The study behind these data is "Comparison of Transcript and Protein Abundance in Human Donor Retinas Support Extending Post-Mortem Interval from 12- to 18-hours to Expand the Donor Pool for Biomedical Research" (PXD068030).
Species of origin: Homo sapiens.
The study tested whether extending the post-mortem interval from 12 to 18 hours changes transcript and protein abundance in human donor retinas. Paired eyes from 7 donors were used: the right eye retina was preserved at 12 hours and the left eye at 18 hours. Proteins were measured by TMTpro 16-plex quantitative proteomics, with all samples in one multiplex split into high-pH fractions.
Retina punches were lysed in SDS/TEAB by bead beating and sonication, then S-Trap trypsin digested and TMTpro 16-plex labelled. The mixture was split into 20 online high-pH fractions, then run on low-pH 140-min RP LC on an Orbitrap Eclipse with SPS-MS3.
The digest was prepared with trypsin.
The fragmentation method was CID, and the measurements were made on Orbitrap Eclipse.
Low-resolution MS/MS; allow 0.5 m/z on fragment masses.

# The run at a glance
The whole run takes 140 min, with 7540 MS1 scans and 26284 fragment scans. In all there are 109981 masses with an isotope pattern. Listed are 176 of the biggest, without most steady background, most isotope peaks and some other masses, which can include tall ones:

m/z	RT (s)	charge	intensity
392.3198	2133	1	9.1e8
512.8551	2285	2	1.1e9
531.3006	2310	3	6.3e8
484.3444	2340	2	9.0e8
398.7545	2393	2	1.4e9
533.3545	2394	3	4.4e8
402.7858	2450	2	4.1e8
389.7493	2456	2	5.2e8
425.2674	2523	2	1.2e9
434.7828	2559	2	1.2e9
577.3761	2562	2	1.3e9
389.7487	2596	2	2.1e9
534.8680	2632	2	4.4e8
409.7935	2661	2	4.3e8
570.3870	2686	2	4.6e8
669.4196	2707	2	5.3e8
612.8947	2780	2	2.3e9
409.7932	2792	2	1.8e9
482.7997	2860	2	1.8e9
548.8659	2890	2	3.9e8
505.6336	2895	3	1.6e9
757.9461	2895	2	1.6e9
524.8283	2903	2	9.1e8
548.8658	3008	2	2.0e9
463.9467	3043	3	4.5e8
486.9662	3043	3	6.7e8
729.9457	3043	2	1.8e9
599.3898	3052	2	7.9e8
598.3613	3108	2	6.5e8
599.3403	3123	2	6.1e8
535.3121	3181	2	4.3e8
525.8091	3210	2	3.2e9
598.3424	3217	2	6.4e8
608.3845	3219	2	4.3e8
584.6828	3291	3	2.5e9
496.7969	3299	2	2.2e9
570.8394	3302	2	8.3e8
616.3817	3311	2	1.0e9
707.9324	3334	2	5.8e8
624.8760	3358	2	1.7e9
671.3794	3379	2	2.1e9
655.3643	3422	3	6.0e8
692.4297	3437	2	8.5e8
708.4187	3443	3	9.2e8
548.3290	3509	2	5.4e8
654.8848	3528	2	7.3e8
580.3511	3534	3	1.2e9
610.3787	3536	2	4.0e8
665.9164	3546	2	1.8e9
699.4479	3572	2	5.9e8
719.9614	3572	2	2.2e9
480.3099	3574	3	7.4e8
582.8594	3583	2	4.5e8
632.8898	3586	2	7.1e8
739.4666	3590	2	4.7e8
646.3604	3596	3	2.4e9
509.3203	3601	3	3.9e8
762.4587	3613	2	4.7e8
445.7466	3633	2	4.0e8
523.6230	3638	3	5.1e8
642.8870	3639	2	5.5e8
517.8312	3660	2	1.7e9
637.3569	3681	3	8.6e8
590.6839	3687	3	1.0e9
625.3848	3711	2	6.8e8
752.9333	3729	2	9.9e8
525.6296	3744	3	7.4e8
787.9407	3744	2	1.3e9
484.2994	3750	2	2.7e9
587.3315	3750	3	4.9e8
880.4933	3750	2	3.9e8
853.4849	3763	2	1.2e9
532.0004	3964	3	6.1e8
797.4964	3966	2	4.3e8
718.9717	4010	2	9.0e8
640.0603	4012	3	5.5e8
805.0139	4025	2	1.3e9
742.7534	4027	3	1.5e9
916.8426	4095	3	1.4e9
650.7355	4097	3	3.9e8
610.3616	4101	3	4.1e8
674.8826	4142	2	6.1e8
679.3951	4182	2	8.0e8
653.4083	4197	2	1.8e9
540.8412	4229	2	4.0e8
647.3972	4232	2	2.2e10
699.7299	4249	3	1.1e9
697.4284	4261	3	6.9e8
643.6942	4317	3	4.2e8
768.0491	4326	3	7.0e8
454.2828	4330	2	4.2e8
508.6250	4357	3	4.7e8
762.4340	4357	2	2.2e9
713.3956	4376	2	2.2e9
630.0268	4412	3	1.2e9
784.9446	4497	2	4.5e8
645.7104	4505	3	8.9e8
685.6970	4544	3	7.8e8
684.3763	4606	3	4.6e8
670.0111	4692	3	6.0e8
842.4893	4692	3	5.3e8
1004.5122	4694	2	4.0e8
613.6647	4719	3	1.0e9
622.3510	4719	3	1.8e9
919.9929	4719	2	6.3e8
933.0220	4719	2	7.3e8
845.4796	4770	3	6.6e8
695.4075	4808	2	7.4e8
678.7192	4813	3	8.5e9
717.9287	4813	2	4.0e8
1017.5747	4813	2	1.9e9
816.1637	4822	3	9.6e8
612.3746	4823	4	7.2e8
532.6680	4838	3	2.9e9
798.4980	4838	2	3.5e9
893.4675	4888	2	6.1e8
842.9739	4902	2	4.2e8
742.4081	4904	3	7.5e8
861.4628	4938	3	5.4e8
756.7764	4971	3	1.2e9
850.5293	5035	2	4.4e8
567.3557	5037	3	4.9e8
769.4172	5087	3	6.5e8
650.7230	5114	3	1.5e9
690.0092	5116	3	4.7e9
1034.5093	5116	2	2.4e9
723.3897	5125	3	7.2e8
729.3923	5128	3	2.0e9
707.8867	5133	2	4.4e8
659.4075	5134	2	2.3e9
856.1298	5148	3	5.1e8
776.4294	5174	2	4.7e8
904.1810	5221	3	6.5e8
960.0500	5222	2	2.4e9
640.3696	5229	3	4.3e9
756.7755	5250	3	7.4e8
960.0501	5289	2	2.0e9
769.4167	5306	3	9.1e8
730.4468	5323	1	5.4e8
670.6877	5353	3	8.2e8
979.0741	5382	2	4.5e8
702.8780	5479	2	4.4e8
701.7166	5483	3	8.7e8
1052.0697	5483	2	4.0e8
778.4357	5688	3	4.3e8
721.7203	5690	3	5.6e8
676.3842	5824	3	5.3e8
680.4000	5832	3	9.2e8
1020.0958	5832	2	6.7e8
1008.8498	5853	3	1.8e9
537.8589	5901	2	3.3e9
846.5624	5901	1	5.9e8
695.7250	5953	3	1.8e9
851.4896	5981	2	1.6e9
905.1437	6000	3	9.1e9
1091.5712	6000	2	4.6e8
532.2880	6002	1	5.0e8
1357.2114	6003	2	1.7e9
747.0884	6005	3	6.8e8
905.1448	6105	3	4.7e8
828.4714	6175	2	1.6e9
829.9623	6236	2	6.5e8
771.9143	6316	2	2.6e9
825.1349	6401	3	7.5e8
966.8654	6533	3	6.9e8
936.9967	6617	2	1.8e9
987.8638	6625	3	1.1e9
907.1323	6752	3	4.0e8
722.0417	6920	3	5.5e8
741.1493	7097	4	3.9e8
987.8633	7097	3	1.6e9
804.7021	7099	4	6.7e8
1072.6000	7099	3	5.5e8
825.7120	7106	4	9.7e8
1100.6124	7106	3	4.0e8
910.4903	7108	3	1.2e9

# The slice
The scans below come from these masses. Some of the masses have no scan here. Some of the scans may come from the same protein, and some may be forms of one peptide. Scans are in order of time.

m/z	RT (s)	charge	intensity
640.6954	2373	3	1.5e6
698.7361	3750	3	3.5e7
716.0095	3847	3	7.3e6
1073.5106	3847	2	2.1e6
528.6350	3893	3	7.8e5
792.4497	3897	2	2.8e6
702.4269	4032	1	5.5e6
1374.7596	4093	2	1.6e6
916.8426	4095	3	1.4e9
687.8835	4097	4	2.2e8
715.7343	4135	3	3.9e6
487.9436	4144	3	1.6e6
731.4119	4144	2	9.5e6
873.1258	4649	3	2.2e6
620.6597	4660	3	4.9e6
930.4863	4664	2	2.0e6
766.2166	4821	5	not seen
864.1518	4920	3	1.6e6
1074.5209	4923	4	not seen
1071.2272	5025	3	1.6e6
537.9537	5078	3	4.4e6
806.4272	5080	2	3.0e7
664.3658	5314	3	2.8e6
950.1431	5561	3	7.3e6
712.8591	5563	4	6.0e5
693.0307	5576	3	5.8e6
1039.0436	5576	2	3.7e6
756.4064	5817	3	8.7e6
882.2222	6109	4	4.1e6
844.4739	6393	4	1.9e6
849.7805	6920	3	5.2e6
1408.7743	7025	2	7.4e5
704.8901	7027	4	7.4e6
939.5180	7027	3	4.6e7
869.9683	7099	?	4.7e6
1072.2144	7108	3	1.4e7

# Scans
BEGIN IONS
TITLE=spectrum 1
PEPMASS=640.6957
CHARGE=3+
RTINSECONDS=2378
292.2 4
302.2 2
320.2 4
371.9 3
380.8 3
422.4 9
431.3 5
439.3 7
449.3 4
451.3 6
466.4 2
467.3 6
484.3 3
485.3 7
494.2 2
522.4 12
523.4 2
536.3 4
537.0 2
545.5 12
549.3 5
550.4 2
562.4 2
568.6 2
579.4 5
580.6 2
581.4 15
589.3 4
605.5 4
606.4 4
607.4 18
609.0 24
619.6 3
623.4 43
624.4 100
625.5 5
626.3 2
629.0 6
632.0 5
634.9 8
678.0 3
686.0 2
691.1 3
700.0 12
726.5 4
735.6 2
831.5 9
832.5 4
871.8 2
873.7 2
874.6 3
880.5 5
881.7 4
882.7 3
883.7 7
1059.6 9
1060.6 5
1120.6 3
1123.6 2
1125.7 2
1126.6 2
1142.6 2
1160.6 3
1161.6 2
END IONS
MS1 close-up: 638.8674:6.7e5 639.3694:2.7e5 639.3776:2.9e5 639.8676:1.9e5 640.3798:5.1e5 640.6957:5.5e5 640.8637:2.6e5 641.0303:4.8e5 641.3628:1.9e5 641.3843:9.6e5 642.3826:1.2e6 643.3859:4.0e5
Fragment annotation: 451.3 = y1, 522.4 = y2, 623.4 = y3, 380.8 = y4++, 431.3 = y5++, 545.5 = y7++, 831.5 = b5, 1059.6 = b7, 1160.6 = b8, 700.0 = b10++, 606.4 = y3-NH3, 589.3 = a3, 634.9 = prec-H2O+++, 523.4 = y2 M+1, 832.5 = b5 M+1, 1060.6 = b7 M+1, 1161.6 = b8 M+1
Peptide matches:
1. [TMTpro]-QSPVDIDTHTAK[TMTpro] (prob. 0.99)

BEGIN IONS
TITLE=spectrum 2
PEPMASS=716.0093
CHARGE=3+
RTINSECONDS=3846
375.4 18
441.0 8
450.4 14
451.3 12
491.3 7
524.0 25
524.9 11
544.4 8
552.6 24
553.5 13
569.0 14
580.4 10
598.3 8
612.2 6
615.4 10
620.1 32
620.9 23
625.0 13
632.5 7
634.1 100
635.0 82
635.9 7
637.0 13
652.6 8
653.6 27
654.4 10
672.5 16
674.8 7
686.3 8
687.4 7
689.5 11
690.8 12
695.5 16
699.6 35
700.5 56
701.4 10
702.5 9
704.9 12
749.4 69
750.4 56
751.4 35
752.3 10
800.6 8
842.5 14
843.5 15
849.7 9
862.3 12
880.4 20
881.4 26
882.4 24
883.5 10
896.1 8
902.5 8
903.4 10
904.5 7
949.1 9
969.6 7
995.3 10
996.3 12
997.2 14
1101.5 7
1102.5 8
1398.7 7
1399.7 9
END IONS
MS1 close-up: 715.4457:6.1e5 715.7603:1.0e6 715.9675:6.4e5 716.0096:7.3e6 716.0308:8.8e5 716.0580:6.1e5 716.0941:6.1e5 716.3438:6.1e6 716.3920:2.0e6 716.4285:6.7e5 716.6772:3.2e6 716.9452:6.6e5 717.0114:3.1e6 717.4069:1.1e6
Fragment annotation: 749.4 = y7, 375.4 = y7++, 880.4 = y8, 441.0 = y8++, 615.4 = b2, 842.5 = b4, 524.0 = b6++, 634.1 = b8++, 699.6 = b9++, 686.3 = a3
Peptide matches:
1. [TMTpro]-YFVQGM[Oxidation]GYMPSASMTR (prob. 0.90)

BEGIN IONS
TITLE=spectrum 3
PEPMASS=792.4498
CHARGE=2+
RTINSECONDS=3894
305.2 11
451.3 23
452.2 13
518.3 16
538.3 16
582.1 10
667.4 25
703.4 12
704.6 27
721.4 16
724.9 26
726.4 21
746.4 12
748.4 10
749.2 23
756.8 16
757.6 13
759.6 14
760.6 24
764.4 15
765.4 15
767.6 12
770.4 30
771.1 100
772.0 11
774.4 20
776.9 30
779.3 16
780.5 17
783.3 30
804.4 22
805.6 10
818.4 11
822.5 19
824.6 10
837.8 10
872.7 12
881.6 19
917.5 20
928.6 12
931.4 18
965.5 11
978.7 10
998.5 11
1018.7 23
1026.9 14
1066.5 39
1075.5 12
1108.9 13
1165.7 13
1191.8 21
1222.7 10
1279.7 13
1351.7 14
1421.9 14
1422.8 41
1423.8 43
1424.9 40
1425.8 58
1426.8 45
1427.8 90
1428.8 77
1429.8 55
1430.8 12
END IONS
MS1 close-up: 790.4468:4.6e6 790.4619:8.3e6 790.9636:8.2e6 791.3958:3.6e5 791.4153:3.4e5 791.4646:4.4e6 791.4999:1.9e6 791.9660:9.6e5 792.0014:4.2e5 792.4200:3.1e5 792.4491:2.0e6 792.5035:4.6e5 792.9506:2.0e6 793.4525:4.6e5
Fragment annotation: 518.3 = y4, 703.4 = y6, 804.4 = y7, 917.5 = y8, 1018.7 = y9, 1165.7 = y10, 1222.7 = y11, 667.4 = b4, 780.5 = b5, 881.6 = b6, 1066.5 = b8, 305.2 = y2-NH3, 538.3 = a3
Peptide matches:
1. [TMTpro]-GGFTITGQPVFR (prob. 0.90)

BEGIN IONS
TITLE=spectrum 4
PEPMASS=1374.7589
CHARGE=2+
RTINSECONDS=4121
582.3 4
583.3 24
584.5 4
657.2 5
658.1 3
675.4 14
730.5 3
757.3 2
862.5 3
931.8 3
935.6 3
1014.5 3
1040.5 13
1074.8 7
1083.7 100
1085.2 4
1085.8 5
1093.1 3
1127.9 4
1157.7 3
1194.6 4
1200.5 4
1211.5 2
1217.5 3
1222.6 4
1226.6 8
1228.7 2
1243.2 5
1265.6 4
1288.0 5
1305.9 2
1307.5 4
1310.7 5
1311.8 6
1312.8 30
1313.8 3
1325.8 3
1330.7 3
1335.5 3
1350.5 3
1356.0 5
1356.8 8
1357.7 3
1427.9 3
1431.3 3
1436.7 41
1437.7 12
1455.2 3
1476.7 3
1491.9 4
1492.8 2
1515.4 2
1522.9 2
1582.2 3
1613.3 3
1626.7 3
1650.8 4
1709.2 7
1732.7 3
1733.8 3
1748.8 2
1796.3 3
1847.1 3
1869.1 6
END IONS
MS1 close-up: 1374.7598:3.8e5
Fragment annotation: 675.4 = y6, 1040.5 = y9, 1226.6 = y11, 1436.7 = y13, 1869.1 = y14, 1083.7 = y17++, 583.3 = b2, 1312.8 = b6, 1522.9 = b8, 1709.2 = b10, 862.5 = b5-H2O, 584.5 = b2 M+1, 1313.8 = b6 M+1, 1437.7 = y13 M+1
Peptide matches:
1. [TMTpro]-YDPSLK[TMTpro]PLSVSYDQATSLR (prob. 0.90)

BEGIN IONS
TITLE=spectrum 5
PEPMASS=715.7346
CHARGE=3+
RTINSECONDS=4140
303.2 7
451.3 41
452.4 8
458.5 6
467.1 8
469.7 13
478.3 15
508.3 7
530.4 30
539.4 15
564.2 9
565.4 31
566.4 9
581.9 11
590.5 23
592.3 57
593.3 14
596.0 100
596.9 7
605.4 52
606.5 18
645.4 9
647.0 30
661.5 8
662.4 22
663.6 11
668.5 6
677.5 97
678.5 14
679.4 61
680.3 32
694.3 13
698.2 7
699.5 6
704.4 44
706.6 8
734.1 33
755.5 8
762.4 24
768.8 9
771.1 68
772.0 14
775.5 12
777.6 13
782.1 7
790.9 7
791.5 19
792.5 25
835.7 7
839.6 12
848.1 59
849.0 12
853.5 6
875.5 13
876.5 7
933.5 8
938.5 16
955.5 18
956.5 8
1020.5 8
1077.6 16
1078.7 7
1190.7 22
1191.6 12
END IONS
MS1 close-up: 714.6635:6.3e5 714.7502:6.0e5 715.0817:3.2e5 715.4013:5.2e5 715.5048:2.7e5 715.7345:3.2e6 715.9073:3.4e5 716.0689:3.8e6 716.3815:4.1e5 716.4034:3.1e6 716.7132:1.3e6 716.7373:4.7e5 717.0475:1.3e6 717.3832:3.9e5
Fragment annotation: 451.3 = y1, 565.4 = y2, 679.4 = y3, 792.5 = y4, 955.5 = y5, 478.3 = y5++, 777.6 = y11++, 592.3 = b3, 933.5 = b6, 1020.5 = b7, 1077.6 = b8, 539.4 = b8++, 1190.7 = b9, 596.0 = b9++, 677.5 = b10++, 734.1 = b11++, 790.9 = b12++, 848.1 = b13++, 662.4 = y3-NH3, 775.5 = y4-NH3, 938.5 = y5-NH3, 530.4 = b8-H2O++, 668.5 = b10-H2O++, 782.1 = b12-H2O++, 452.4 = y1 M+1, 566.4 = y2 M+1, 593.3 = b3 M+1, 663.6 = y3-NH3 M+1, 956.5 = y5 M+1, 1078.7 = b8 M+1, 1191.6 = b9 M+1
Peptide matches:
1. [TMTpro]-GTEPPFSGIYLNNK[TMTpro] (prob. 0.99)

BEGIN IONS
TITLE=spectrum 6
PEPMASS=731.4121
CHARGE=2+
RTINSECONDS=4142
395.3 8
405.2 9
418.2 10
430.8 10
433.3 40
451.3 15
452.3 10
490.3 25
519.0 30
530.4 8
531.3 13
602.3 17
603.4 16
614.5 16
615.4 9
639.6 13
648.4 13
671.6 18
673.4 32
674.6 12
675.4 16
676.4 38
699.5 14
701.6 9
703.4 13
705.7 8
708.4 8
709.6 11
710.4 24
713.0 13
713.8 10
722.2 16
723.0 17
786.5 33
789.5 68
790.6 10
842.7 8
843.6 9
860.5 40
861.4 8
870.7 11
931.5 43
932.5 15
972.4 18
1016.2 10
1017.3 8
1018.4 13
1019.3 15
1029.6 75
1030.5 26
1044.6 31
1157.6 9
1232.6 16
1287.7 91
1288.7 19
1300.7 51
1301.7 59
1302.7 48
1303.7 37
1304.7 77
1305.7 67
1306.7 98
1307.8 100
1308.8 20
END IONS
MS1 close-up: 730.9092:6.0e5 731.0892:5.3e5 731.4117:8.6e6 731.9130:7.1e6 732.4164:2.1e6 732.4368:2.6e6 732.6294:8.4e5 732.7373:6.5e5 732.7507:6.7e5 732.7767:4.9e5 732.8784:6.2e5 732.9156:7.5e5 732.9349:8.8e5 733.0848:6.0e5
Fragment annotation: 418.2 = y3, 531.3 = y4, 602.3 = y5, 673.4 = y6, 786.5 = y7, 972.4 = y8, 1029.6 = y9, 433.3 = b1, 490.3 = b2, 676.4 = b3, 789.5 = b4, 395.3 = b4++, 860.5 = b5, 931.5 = b6, 1044.6 = b7, 1287.7 = b9, 843.6 = b5-NH3, 405.2 = a1, 648.4 = a3, 790.6 = b4 M+1, 861.4 = b5 M+1, 932.5 = b6 M+1, 1030.5 = y9 M+1, 1288.7 = b9 M+1
Peptide matches:
1. [TMTpro]-QGWLAALQDR (prob. 0.99)

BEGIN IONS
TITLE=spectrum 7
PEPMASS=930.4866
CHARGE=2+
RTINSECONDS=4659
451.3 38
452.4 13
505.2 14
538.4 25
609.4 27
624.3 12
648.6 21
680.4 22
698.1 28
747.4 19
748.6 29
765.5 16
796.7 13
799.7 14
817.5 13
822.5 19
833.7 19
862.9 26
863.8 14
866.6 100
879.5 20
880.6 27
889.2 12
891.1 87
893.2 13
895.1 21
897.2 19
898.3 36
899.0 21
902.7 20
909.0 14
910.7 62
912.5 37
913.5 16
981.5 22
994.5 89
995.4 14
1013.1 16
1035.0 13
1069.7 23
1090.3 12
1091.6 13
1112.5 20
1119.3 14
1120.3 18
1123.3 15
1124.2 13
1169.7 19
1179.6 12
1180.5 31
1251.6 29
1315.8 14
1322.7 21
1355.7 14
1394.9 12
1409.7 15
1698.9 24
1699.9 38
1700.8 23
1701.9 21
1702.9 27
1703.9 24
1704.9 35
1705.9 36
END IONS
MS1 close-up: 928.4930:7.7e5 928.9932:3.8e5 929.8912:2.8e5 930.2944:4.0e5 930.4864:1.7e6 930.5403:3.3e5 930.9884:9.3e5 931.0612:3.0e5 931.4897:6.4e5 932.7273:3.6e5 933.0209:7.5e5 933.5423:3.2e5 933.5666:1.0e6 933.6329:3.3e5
Fragment annotation: 451.3 = y1, 538.4 = y2, 609.4 = y3, 680.4 = y4, 866.6 = y5, 981.5 = y6, 1112.5 = y7, 1355.7 = y9, 505.2 = b2, 748.6 = b4, 879.5 = b5, 994.5 = b6, 1180.5 = b7, 1251.6 = b8, 1322.7 = b9, 1409.7 = b10, 452.4 = y1 M+1, 995.4 = b6 M+1
Peptide matches:
1. [TMTpro]-AEGWMDWAASK[TMTpro] (prob. 0.99)

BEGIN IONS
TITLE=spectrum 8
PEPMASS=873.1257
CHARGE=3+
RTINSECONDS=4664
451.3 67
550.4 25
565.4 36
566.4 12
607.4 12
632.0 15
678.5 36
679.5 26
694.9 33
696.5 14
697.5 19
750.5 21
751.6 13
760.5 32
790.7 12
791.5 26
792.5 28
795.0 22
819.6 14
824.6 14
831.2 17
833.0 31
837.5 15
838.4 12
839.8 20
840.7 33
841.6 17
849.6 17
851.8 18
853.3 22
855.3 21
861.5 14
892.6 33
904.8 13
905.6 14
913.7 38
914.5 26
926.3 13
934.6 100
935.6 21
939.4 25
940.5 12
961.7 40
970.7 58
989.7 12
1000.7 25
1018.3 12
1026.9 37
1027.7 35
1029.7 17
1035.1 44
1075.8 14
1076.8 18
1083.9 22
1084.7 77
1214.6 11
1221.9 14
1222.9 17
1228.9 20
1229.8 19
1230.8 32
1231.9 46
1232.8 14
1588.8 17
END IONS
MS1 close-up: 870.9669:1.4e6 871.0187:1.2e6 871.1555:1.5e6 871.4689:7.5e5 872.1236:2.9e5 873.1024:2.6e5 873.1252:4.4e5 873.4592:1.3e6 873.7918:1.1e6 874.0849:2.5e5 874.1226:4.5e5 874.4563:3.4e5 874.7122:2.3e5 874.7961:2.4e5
Fragment annotation: 451.3 = y1, 565.4 = y2, 678.5 = y3, 791.5 = y4, 892.6 = y5, 1029.7 = y6, 961.7 = y13++, 1075.8 = y15++, 696.5 = b3, 824.6 = b4, 939.4 = b5, 1214.6 = b7, 1588.8 = b10, 795.0 = b10++, 913.7 = b12++, 970.7 = b13++, 1026.9 = b14++, 1083.9 = b15++, 566.4 = y2 M+1, 940.5 = b5 M+1
Peptide matches:
1. [TMTpro]-YEVQDFQENMHTLLNK[TMTpro] (prob. 0.99)

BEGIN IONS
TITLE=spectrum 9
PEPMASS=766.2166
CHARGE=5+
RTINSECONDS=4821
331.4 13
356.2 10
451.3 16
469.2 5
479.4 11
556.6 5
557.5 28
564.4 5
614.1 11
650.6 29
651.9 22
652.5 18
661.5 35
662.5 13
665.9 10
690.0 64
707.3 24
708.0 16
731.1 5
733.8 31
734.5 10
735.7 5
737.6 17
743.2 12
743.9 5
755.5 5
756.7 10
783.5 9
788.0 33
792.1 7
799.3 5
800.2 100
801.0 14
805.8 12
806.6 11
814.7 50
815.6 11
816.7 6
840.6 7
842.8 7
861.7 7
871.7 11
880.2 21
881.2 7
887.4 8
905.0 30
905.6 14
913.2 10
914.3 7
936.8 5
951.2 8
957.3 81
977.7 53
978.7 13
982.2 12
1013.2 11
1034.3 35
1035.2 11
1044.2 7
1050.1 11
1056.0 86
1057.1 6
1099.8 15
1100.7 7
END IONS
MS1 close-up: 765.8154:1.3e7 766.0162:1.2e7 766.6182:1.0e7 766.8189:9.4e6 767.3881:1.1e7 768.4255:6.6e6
Fragment annotation: 451.3 = y1, 564.4 = y2, 661.5 = y3, 331.4 = y3++, 479.4 = y6++, 557.5 = y7++, 650.6 = y8++, 814.7 = y11++, 880.2 = y12++, 905.6 = y21+++, 737.6 = b1, 556.6 = b4++, 614.1 = b5++, 800.2 = b9++, 913.2 = b11++, 977.7 = b12++, 1034.3 = b13++, 1099.8 = b14++, 1013.2 = b21+++, 1056.0 = b22+++, 957.3 = b19+++ or y6, 662.5 = y3 M+1
Peptide matches:
1. [TMTpro]-K[TMTpro]LNFN[Deamidated]GEGEPEELMVDNWRPAQPLK[TMTpro] picked at isotope +2 (prob. 0.75)
2. [TMTpro]-K[TMTpro]LN[Deamidated]FNGEGEPEELMVDNWRPAQPLK[TMTpro] picked at isotope +2 (prob. 0.15)

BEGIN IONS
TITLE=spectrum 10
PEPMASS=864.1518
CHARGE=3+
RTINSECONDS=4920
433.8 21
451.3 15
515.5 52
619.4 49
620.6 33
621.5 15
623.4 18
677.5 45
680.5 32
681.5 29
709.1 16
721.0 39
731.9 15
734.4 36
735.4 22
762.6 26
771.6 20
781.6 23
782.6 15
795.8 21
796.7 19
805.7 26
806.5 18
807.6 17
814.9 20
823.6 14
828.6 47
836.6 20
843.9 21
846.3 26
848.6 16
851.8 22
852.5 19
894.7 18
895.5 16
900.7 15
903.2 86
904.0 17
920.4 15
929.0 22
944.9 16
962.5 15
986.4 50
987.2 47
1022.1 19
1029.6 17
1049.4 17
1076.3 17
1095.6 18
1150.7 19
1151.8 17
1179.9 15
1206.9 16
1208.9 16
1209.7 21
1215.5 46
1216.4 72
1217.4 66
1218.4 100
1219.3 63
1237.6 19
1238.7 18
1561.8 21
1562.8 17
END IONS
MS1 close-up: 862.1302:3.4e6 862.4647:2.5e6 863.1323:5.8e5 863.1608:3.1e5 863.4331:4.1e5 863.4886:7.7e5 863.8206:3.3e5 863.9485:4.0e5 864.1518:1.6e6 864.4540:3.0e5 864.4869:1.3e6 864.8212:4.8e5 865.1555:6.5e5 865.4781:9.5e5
Fragment annotation: 619.4 = y5, 734.4 = y6, 962.5 = y8, 1049.4 = y9, 1150.7 = y10, 1237.6 = y11, 1561.8 = y14, 781.6 = y14++, 433.8 = b2++, 1029.6 = b3, 515.5 = b3++, 677.5 = b6++, 721.0 = b7++, 771.6 = b8++, 814.9 = b9++, 929.0 = b11++, 986.4 = b12++, 1022.1 = b13++, 1095.6 = b14++, 1208.9 = b16++, 848.6 = b2-H2O, 762.6 = b8-H2O++, 735.4 = y6 M+1, 1151.8 = y10 M+1, 1238.7 = y11 M+1, 1562.8 = y14 M+1
Peptide matches:
1. [TMTpro]-K[TMTpro]EYPNLSTSLDDAFLLR (prob. 0.99)

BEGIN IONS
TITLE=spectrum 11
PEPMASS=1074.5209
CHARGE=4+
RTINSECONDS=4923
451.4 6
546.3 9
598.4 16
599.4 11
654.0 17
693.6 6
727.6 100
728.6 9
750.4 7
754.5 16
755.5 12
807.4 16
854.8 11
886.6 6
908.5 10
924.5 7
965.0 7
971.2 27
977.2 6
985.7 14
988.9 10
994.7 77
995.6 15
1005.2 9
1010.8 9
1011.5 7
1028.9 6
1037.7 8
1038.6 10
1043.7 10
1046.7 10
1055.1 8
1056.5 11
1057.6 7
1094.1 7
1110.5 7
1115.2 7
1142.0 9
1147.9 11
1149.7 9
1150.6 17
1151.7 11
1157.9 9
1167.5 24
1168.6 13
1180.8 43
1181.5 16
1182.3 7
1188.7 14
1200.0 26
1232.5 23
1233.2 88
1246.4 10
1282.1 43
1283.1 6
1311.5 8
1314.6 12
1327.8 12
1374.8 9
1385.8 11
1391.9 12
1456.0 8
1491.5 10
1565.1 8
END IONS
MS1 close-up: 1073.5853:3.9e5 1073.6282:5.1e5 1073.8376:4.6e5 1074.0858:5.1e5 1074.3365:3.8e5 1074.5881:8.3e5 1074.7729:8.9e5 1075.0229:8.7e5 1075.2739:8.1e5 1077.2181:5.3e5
Fragment annotation: 546.3 = y5, 750.4 = y7, 807.4 = y8, 908.5 = y9, 1110.5 = y11, 1167.5 = y12, 1314.6 = y13, 1385.8 = y14, 654.0 = b8++, 727.6 = b9++, 985.7 = b15++, 1115.2 = b18++, 1188.7 = b19++, 1246.4 = b20++, 1327.8 = b21++, 1391.9 = b22++, 1456.0 = b23++, 1491.5 = b24++, 1565.1 = b25++, 1168.6 = y12 M+1
Peptide matches:
1. [TMTpro]-K[TMTpro]PGAGDTAFPGTGGFSATFDYQQAFGN[Deamidated]STGGFDGQAR (prob. 0.98)

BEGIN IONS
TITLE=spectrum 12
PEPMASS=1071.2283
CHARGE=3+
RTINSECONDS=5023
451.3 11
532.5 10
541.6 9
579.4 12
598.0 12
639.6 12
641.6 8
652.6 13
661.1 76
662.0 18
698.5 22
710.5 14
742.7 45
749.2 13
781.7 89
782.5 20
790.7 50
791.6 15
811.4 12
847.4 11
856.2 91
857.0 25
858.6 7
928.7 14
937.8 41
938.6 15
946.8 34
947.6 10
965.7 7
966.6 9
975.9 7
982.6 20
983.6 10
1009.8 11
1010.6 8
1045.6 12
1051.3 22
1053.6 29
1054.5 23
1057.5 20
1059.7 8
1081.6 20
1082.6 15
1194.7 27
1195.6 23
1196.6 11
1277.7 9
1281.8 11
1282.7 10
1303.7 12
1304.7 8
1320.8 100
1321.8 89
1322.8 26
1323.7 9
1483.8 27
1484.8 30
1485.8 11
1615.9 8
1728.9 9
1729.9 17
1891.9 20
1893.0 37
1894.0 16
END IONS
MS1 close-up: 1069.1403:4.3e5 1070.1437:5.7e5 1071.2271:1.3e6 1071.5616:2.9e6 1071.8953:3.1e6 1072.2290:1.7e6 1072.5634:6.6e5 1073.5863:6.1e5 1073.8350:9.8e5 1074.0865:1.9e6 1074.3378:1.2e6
Fragment annotation: 451.3 = y1, 579.4 = y2, 710.5 = y3, 1053.6 = y6, 1320.8 = y9, 661.1 = y9++, 1483.8 = y10, 742.7 = y10++, 858.6 = y12++, 937.8 = y14++, 1009.8 = y16++, 1081.6 = b7, 1194.7 = b8, 598.0 = b8++, 1281.8 = b9, 698.5 = b11++, 749.2 = b12++, 1728.9 = b14, 1891.9 = b15, 946.8 = b15++, 1303.7 = y9-NH3, 790.7 = b13-H2O++, 856.2 = b14-H2O++, 982.6 = y5 or b6, 1054.5 = y6 M+1, 1082.6 = b7 M+1, 1195.6 = b8 M+1, 1282.7 = b9 M+1, 1304.7 = y9-NH3 M+1, 1321.8 = y9 M+1, 1484.8 = y10 M+1
Peptide matches:
1. [TMTpro]-DLYANTVLSGGTTMYPGIADR[Deamidated]MQK[TMTpro] (prob. 0.85)

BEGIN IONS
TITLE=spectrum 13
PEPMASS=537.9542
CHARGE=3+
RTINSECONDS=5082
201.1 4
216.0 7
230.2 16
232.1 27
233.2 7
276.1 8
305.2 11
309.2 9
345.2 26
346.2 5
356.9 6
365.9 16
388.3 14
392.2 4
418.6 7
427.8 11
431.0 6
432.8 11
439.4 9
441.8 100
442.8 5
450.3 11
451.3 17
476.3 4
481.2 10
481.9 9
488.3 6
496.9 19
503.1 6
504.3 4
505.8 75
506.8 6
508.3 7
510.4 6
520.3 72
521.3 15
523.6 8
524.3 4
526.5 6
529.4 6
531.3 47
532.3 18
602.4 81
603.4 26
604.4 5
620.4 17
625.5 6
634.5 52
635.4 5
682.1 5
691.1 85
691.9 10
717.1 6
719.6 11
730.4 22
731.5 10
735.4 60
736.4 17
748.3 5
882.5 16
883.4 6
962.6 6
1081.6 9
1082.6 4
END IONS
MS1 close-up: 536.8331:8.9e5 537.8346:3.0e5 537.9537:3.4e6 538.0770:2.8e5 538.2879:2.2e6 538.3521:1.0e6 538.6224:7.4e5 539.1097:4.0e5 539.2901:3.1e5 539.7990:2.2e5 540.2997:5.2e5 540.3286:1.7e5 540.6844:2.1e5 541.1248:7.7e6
Fragment annotation: 232.1 = y2, 345.2 = y3, 531.3 = y4, 602.4 = y5, 730.4 = y6, 365.9 = y6++, 439.4 = y7++, 392.2 = b1, 620.4 = b3, 735.4 = b4, 882.5 = b5, 441.8 = b5++, 505.8 = b6++, 1081.6 = b7, 634.5 = b8++, 691.1 = b9++, 719.6 = b10++, 432.8 = b5-H2O++, 625.5 = b8-H2O++, 496.9 = y8++ or b6-H2O++, 532.3 = y4 M+1, 603.4 = y5 M+1, 731.5 = y6 M+1, 736.4 = b4 M+1, 883.4 = b5 M+1, 1082.6 = b7 M+1
Peptide matches:
1. [TMTpro]-SLDDFQAWLGR (prob. 0.99)

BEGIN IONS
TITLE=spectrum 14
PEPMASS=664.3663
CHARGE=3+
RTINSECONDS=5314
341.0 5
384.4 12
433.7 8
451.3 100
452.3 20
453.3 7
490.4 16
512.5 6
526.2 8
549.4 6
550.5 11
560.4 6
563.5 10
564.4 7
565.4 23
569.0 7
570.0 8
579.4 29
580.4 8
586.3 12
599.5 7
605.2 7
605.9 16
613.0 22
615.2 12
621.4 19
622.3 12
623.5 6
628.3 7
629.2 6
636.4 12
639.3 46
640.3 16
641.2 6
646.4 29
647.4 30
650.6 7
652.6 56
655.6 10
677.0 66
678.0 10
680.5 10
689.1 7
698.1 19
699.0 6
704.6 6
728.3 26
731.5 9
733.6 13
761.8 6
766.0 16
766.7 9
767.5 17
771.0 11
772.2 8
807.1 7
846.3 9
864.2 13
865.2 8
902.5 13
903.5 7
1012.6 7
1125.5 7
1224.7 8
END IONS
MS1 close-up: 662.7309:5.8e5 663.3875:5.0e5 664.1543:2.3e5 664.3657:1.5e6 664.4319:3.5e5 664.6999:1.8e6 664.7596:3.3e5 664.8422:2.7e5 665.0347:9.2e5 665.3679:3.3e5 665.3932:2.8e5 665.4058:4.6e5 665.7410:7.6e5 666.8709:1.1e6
Fragment annotation: 451.3 = y1, 579.4 = y2, 680.5 = y3, 341.0 = y3++, 767.5 = y4, 384.4 = y4++, 490.4 = y6++, 628.3 = y8++, 677.0 = y9++, 733.6 = y10++, 807.1 = y11++, 864.2 = y12++, 526.2 = b4, 639.3 = b5, 1012.6 = b8, 1125.5 = b9, 563.5 = b9++, 1224.7 = b10, 613.0 = b10++, 771.0 = b13++, 621.4 = b5-H2O, 647.4 = b11-H2O++, 698.1 = b12-H2O++, 433.7 = b7++ or y5++, 452.3 = y1 M+1, 580.4 = y2 M+1, 640.3 = b5 M+1
Peptide matches:
1. TYNFLPEFLVSTQK[TMTpro] (prob. 0.99)

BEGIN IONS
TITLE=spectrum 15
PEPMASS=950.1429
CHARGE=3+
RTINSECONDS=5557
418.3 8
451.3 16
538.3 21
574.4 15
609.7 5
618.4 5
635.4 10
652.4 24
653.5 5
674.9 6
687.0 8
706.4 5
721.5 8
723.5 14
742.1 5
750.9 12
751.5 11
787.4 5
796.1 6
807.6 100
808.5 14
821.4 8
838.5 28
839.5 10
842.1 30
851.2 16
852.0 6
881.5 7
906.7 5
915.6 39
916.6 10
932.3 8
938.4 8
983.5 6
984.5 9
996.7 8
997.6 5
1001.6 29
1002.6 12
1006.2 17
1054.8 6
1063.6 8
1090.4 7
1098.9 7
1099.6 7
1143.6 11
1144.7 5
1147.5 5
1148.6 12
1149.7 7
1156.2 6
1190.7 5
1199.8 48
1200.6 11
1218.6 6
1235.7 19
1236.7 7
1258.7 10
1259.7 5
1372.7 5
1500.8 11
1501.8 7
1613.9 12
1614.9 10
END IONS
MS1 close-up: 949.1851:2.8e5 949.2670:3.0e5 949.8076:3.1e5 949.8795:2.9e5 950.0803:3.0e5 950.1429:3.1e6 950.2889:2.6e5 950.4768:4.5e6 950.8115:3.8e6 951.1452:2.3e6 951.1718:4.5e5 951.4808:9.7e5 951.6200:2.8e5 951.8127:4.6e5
Fragment annotation: 451.3 = y1, 538.3 = y2, 652.4 = y3, 723.5 = y4, 838.5 = y5, 1001.6 = y6, 1148.6 = y7, 1235.7 = y8, 618.4 = y8++, 674.9 = y9++, 796.1 = y12++, 418.3 = b1, 574.4 = b3, 721.5 = b4, 881.5 = b5, 996.7 = b6, 1143.6 = b7, 1258.7 = b8, 1372.7 = b10, 687.0 = b10++, 1500.8 = b11, 750.9 = b11++, 1613.9 = b12, 807.6 = b12++, 851.2 = b13++, 1006.2 = b15++, 1063.6 = b16++, 1156.2 = b18++, 1199.8 = b19++, 635.4 = y3-NH3, 706.4 = y4-NH3, 821.4 = y5-NH3, 983.5 = y6-H2O, 1218.6 = y8-NH3, 842.1 = b13-H2O++, 915.6 = b14-H2O++, 1190.7 = b19-H2O++, 984.5 = y15++ or y6-NH3, 653.5 = y3 M+1, 839.5 = y5 M+1, 997.6 = b6 M+1, 1002.6 = y6 M+1, 1144.7 = b7 M+1, 1149.7 = y7 M+1, 1236.7 = y8 M+1, 1259.7 = b8 M+1, 1501.8 = b11 M+1, 1614.9 = b12 M+1
Peptide matches:
1. [TMTpro]-IGVFC[Carbamidomethyl]DFDGGQLSFYDANSK[TMTpro] (prob. 0.99)

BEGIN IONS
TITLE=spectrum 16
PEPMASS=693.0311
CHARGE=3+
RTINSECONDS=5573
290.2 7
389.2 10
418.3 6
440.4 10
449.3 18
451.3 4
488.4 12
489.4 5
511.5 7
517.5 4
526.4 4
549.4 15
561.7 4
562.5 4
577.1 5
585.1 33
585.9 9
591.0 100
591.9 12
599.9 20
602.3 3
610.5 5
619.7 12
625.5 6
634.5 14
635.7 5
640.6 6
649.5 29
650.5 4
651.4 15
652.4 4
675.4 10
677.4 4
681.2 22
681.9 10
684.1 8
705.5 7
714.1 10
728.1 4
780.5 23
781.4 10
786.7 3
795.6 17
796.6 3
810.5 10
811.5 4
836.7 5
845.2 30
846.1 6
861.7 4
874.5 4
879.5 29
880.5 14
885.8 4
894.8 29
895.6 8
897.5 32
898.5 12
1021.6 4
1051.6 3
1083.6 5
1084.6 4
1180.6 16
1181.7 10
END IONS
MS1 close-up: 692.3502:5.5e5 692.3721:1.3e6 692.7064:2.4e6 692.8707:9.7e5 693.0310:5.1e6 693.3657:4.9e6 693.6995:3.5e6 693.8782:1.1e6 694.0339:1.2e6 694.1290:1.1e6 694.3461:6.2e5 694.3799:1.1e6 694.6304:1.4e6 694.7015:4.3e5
Fragment annotation: 290.2 = y2, 389.2 = y3, 488.4 = y4, 651.4 = y5, 780.5 = y6, 879.5 = y7, 440.4 = y7++, 1083.6 = y9, 1180.6 = y10, 591.0 = y10++, 634.5 = y11++, 418.3 = b1, 549.4 = b2, 810.5 = b4, 897.5 = b5, 449.3 = b5++, 1051.6 = b7, 526.4 = b7++, 599.9 = b8++, 649.5 = b9++, 714.1 = b10++, 795.6 = b11++, 845.2 = b12++, 894.8 = b13++, 489.4 = y4 M+1, 652.4 = y5 M+1, 781.4 = y6 M+1, 811.5 = b4 M+1, 898.5 = b5 M+1, 1084.6 = y9 M+1, 1181.7 = y10 M+1
Peptide matches:
1. [TMTpro]-LMFNSPGFVEYVVDR (prob. 0.99)

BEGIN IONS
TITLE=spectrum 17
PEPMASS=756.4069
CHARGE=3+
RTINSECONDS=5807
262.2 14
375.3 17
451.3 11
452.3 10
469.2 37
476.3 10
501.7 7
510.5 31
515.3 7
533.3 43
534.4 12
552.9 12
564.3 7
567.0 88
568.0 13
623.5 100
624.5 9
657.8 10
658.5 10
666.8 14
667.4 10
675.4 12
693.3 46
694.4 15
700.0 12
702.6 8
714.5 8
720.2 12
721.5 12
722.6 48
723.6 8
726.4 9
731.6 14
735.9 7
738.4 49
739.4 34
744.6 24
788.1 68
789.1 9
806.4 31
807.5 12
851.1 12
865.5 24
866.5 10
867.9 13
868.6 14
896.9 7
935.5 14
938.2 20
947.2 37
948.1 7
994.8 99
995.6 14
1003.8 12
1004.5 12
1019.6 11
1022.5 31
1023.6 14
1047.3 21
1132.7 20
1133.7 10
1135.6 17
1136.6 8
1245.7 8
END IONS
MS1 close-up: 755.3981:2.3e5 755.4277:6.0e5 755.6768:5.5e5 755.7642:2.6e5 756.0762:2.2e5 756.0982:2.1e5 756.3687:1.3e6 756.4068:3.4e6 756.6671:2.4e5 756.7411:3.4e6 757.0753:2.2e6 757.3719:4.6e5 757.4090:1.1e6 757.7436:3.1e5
Fragment annotation: 262.2 = y2, 375.3 = y3, 476.3 = y4, 533.3 = y5, 693.3 = y6, 806.4 = y7, 935.5 = y8, 1022.5 = y9, 1135.6 = y10, 865.5 = b5, 1019.6 = b7, 510.5 = b7++, 1132.7 = b8, 567.0 = b8++, 1245.7 = b9, 623.5 = b9++, 666.8 = b10++, 731.6 = b11++, 788.1 = b12++, 867.9 = b13++, 896.9 = b14++, 947.2 = b15++, 1003.8 = b16++, 1047.3 = b17++, 515.3 = y5-H2O, 675.4 = y6-H2O, 1004.5 = y9-H2O, 722.6 = b11-H2O++, 994.8 = b16-H2O++, 938.2 = b15-H2O++ or y17-NH3++, 534.4 = y5 M+1, 694.4 = y6 M+1, 807.5 = y7 M+1, 866.5 = b5 M+1, 1023.6 = y9 M+1, 1133.7 = b8 M+1, 1136.6 = y10 M+1
Peptide matches:
1. [TMTpro]-AFLDNPGILSELC[Carbamidomethyl]GTLSR (prob. 0.99)

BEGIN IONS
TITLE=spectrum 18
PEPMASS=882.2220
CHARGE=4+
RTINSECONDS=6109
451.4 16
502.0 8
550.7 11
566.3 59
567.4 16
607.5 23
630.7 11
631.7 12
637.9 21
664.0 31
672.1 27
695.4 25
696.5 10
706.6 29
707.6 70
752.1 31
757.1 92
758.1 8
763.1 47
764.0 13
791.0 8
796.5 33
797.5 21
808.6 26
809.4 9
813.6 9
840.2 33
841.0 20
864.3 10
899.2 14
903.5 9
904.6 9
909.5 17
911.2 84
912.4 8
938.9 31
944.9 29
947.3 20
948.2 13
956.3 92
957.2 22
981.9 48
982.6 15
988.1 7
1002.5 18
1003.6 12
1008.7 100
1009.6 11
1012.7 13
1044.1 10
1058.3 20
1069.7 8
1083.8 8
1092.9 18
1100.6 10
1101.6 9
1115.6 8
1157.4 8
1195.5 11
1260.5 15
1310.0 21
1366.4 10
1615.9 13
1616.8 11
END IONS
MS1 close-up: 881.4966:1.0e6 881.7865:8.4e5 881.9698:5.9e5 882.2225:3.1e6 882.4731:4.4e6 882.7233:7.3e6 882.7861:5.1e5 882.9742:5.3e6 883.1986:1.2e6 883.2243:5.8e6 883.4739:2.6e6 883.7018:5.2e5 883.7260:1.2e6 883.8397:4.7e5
Fragment annotation: 451.4 = y1, 566.3 = y2, 695.4 = y3, 796.5 = y4, 909.5 = y5, 1008.7 = y6, 956.3 = y11++, 637.9 = y11+++, 1092.9 = y13++, 1157.4 = y14++, 1100.6 = b6, 752.1 = b9++, 1615.9 = b10, 808.6 = b10++, 1195.5 = b14++, 947.3 = y11-H2O++, 1083.8 = y13-H2O++, 1012.7 = y12++ or y20+++, 567.4 = y2 M+1, 696.5 = y3 M+1, 797.5 = y4 M+1, 1009.6 = y6 M+1, 1101.6 = b6 M+1, 1616.8 = b10 M+1
Peptide matches:
1. [TMTpro]-WLYFDALEC[Carbamidomethyl]LPEDK[TMTpro]EVLTEDK[TMTpro] (prob. 0.99)

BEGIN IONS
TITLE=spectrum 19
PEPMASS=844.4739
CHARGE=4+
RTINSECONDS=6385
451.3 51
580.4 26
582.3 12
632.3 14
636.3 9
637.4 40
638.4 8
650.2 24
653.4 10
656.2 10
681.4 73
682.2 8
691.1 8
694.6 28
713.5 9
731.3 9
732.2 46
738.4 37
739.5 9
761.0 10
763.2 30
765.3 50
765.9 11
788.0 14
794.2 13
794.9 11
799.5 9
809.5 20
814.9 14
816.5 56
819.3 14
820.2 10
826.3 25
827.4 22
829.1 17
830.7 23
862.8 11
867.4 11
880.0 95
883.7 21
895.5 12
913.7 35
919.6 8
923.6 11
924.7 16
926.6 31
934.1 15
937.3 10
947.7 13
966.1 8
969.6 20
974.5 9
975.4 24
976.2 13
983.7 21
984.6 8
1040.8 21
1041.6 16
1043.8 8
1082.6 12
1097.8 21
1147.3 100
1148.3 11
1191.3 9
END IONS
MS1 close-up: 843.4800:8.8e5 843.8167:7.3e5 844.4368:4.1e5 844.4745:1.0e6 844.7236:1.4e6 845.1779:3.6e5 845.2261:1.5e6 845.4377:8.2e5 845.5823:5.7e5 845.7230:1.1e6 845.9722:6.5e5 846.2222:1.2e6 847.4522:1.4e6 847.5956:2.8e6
Fragment annotation: 451.3 = y1, 580.4 = y2, 637.4 = y3, 738.4 = y4, 867.4 = y5, 1082.6 = y7, 763.2 = b8++, 883.7 = b10++, 934.1 = b11++, 983.7 = b12++, 1097.8 = b14++, 1147.3 = b15++, 632.3 = b3-H2O, 638.4 = y3 M+1, 739.5 = y4 M+1
Peptide matches:
1. [TMTpro]-SEEIK[TMTpro]DTILQTVDLVSQETGEK[TMTpro] (prob. 0.99)

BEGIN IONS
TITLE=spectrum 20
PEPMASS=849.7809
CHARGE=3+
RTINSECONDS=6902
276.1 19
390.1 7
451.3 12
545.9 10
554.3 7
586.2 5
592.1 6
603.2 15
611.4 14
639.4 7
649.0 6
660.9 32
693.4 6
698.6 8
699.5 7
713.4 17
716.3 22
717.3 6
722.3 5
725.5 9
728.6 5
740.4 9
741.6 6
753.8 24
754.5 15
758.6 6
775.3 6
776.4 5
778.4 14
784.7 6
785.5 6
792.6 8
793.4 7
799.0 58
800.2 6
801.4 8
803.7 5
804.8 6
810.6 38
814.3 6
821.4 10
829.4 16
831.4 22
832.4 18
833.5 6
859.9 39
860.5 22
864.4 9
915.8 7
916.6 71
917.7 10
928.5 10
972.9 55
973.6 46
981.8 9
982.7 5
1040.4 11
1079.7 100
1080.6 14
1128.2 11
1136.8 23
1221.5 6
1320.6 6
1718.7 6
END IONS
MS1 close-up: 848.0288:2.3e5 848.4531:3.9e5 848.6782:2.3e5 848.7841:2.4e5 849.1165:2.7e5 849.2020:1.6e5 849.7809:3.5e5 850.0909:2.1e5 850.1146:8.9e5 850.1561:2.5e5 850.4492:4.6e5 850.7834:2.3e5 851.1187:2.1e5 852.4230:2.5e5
Fragment annotation: 276.1 = y2, 390.1 = y3, 603.2 = y5, 716.3 = y6, 829.4 = y7, 928.5 = y8, 864.4 = b5, 545.9 = b7++, 1221.5 = b8, 611.4 = b8++, 1320.6 = b9, 660.9 = b9++, 725.5 = b10++, 753.8 = b11++, 810.6 = b12++, 1718.7 = b13, 859.9 = b13++, 916.6 = b14++, 972.9 = b15++, 1079.7 = b17++, 1136.8 = b18++, 586.2 = y5-NH3, 801.4 = b12-H2O++, 717.3 = y6 M+1
Peptide matches:
1. [TMTpro]-FALNNPEMVEGLVLINVNPC[Carbamidomethyl] (prob. 0.90)

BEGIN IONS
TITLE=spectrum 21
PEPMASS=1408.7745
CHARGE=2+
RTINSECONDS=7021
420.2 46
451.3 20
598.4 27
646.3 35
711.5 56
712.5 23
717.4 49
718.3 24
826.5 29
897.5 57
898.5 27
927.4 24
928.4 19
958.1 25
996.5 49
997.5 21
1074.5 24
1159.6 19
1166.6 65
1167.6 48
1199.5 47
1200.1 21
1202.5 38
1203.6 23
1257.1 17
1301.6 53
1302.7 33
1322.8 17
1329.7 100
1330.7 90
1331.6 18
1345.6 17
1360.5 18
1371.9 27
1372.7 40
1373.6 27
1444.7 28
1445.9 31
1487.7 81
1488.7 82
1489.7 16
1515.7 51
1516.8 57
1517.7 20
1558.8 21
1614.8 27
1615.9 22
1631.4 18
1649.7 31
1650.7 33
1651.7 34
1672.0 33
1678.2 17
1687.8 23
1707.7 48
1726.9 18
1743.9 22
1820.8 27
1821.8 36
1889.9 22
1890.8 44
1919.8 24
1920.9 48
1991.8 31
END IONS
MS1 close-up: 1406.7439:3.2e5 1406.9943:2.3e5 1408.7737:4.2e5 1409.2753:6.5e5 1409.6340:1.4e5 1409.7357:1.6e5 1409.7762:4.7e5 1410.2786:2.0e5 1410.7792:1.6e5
Fragment annotation: 451.3 = y1, 598.4 = y2, 711.5 = y3, 826.5 = y4, 897.5 = y5, 996.5 = y6, 1166.6 = y8, 1329.7 = y9, 1444.7 = y10, 1515.7 = y11, 1614.8 = y12, 1889.9 = y14, 1199.5 = y19++, 420.2 = b1, 646.3 = b3, 717.4 = b4, 927.4 = b6, 1074.5 = b7, 1202.5 = b8, 1301.6 = b9, 1372.7 = b10, 1487.7 = b11, 1707.7 = b13, 1820.8 = b14, 1919.8 = b15, 712.5 = y3 M+1, 718.3 = b4 M+1, 898.5 = y5 M+1, 997.5 = y6 M+1, 1167.6 = y8 M+1, 1203.6 = b8 M+1, 1302.7 = b9 M+1, 1330.7 = y9 M+1, 1373.6 = b10 M+1, 1488.7 = b11 M+1, 1516.8 = y11 M+1, 1615.9 = y12 M+1, 1821.8 = b14 M+1
Peptide matches:
1. [TMTpro]-DPEAPIFQVADYGIVADLFK[TMTpro] (prob. 0.99)

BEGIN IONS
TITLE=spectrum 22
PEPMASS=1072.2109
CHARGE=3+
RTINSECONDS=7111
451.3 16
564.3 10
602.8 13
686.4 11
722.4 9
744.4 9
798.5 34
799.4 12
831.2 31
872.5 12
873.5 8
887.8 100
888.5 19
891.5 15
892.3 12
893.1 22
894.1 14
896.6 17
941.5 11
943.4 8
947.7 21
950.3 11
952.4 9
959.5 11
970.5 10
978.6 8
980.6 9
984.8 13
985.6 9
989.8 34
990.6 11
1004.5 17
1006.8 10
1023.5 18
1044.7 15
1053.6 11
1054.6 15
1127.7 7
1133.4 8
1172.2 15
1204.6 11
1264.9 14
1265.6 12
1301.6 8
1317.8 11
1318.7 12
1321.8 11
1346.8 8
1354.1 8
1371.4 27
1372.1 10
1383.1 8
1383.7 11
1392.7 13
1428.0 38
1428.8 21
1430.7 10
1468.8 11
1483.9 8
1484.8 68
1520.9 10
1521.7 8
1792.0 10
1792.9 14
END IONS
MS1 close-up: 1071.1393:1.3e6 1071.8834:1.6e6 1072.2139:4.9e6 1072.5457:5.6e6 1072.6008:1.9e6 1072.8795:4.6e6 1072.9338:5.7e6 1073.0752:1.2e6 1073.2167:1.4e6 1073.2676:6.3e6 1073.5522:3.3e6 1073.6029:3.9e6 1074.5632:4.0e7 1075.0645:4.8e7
Fragment annotation: 686.4 = y6, 872.5 = y7, 943.4 = y8, 1318.7 = y11, 959.5 = b7, 1006.8 = b16++, 1172.2 = b19++, 1265.6 = b20++, 1321.8 = b21++, 1371.4 = b22++, 1520.9 = b25++, 1054.6 = y9-H2O, 1301.6 = y11-NH3, 1127.7 = b18-H2O++, 873.5 = y7 M+1
Peptide matches:
1. [TMTpro]-LAQAASLYQFQADANDMEAWLVDALR (prob. 0.60)

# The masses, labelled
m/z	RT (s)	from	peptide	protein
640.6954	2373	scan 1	[TMTpro]-QSPVDIDTHTAK[TMTpro]	CA2
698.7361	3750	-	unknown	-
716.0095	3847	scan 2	[TMTpro]-YFVQGM[Oxidation]GYMPSASMTR	NDRG1
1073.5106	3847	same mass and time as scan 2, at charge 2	[TMTpro]-YFVQGM[Oxidation]GYMPSASMTR	NDRG1
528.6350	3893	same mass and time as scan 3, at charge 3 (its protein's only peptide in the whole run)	[TMTpro]-GGFTITGQPVFR	SLC8A1 (or a close relative) (rests on one peptide)
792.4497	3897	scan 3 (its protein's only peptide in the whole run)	[TMTpro]-GGFTITGQPVFR	SLC8A1 (or a close relative) (rests on one peptide)
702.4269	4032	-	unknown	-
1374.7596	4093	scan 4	[TMTpro]-YDPSLK[TMTpro]PLSVSYDQATSLR	CA2
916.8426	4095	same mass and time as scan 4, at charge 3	[TMTpro]-YDPSLK[TMTpro]PLSVSYDQATSLR	CA2
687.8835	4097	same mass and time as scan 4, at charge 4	[TMTpro]-YDPSLK[TMTpro]PLSVSYDQATSLR	CA2
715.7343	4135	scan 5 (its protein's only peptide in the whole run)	[TMTpro]-GTEPPFSGIYLNNK[TMTpro]	MSRB2 (rests on one peptide)
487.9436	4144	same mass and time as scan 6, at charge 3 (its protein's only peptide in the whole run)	[TMTpro]-QGWLAALQDR	NRM (rests on one peptide)
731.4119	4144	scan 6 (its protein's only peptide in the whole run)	[TMTpro]-QGWLAALQDR	NRM (rests on one peptide)
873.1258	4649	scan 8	[TMTpro]-YEVQDFQENMHTLLNK[TMTpro]	AKAP9
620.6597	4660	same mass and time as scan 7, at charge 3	[TMTpro]-AEGWMDWAASK[TMTpro]	NDRG1
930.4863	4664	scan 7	[TMTpro]-AEGWMDWAASK[TMTpro]	NDRG1
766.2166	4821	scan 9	[TMTpro]-K[TMTpro]LNFN[Deamidated]GEGEPEELMVDNWRPAQPLK[TMTpro] picked at isotope +2 (uncertain)	CA2
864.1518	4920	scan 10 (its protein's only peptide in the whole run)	[TMTpro]-K[TMTpro]EYPNLSTSLDDAFLLR	TTPAL (rests on one peptide)
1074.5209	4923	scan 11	[TMTpro]-K[TMTpro]PGAGDTAFPGTGGFSATFDYQQAFGN[Deamidated]STGGFDGQAR	RBM14
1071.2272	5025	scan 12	[TMTpro]-DLYANTVLSGGTTMYPGIADR[Deamidated]MQK[TMTpro]	ACTG1 (or a close relative)
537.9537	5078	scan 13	[TMTpro]-SLDDFQAWLGR	SPTBN2
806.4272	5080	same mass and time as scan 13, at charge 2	[TMTpro]-SLDDFQAWLGR	SPTBN2
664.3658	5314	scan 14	TYNFLPEFLVSTQK[TMTpro]	SERPINB1
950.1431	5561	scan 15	[TMTpro]-IGVFC[Carbamidomethyl]DFDGGQLSFYDANSK[TMTpro]	FSD1L
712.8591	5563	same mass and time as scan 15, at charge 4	[TMTpro]-IGVFC[Carbamidomethyl]DFDGGQLSFYDANSK[TMTpro]	FSD1L
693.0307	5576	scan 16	[TMTpro]-LMFNSPGFVEYVVDR	PSMD5
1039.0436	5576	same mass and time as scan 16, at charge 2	[TMTpro]-LMFNSPGFVEYVVDR	PSMD5
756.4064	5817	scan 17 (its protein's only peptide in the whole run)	[TMTpro]-AFLDNPGILSELC[Carbamidomethyl]GTLSR	ARMC6 (rests on one peptide)
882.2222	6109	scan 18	[TMTpro]-WLYFDALEC[Carbamidomethyl]LPEDK[TMTpro]EVLTEDK[TMTpro]	UBA1
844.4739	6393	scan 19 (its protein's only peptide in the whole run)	[TMTpro]-SEEIK[TMTpro]DTILQTVDLVSQETGEK[TMTpro]	SLK (rests on one peptide)
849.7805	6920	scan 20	[TMTpro]-FALNNPEMVEGLVLINVNPC[Carbamidomethyl]	NDRG1
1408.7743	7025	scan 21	[TMTpro]-DPEAPIFQVADYGIVADLFK[TMTpro]	ETFA
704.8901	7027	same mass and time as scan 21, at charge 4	[TMTpro]-DPEAPIFQVADYGIVADLFK[TMTpro]	ETFA
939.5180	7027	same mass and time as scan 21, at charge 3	[TMTpro]-DPEAPIFQVADYGIVADLFK[TMTpro]	ETFA
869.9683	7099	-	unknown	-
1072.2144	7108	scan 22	[TMTpro]-LAQAASLYQFQADANDMEAWLVDALR (uncertain)	SPTBN2, if the peptide is right

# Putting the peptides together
- Scans 1, 4 and 9: 3 peptides of Carbonic anhydrase 2 (CA2, P00918). These scans cover residues 28-58 and 227-251 of its 260 residues.
- Scans 2, 7 and 20: 3 peptides of Protein NDRG1 (NDRG1, Q92597). These scans cover residues 149-179 and 307-322 of its 394 residues.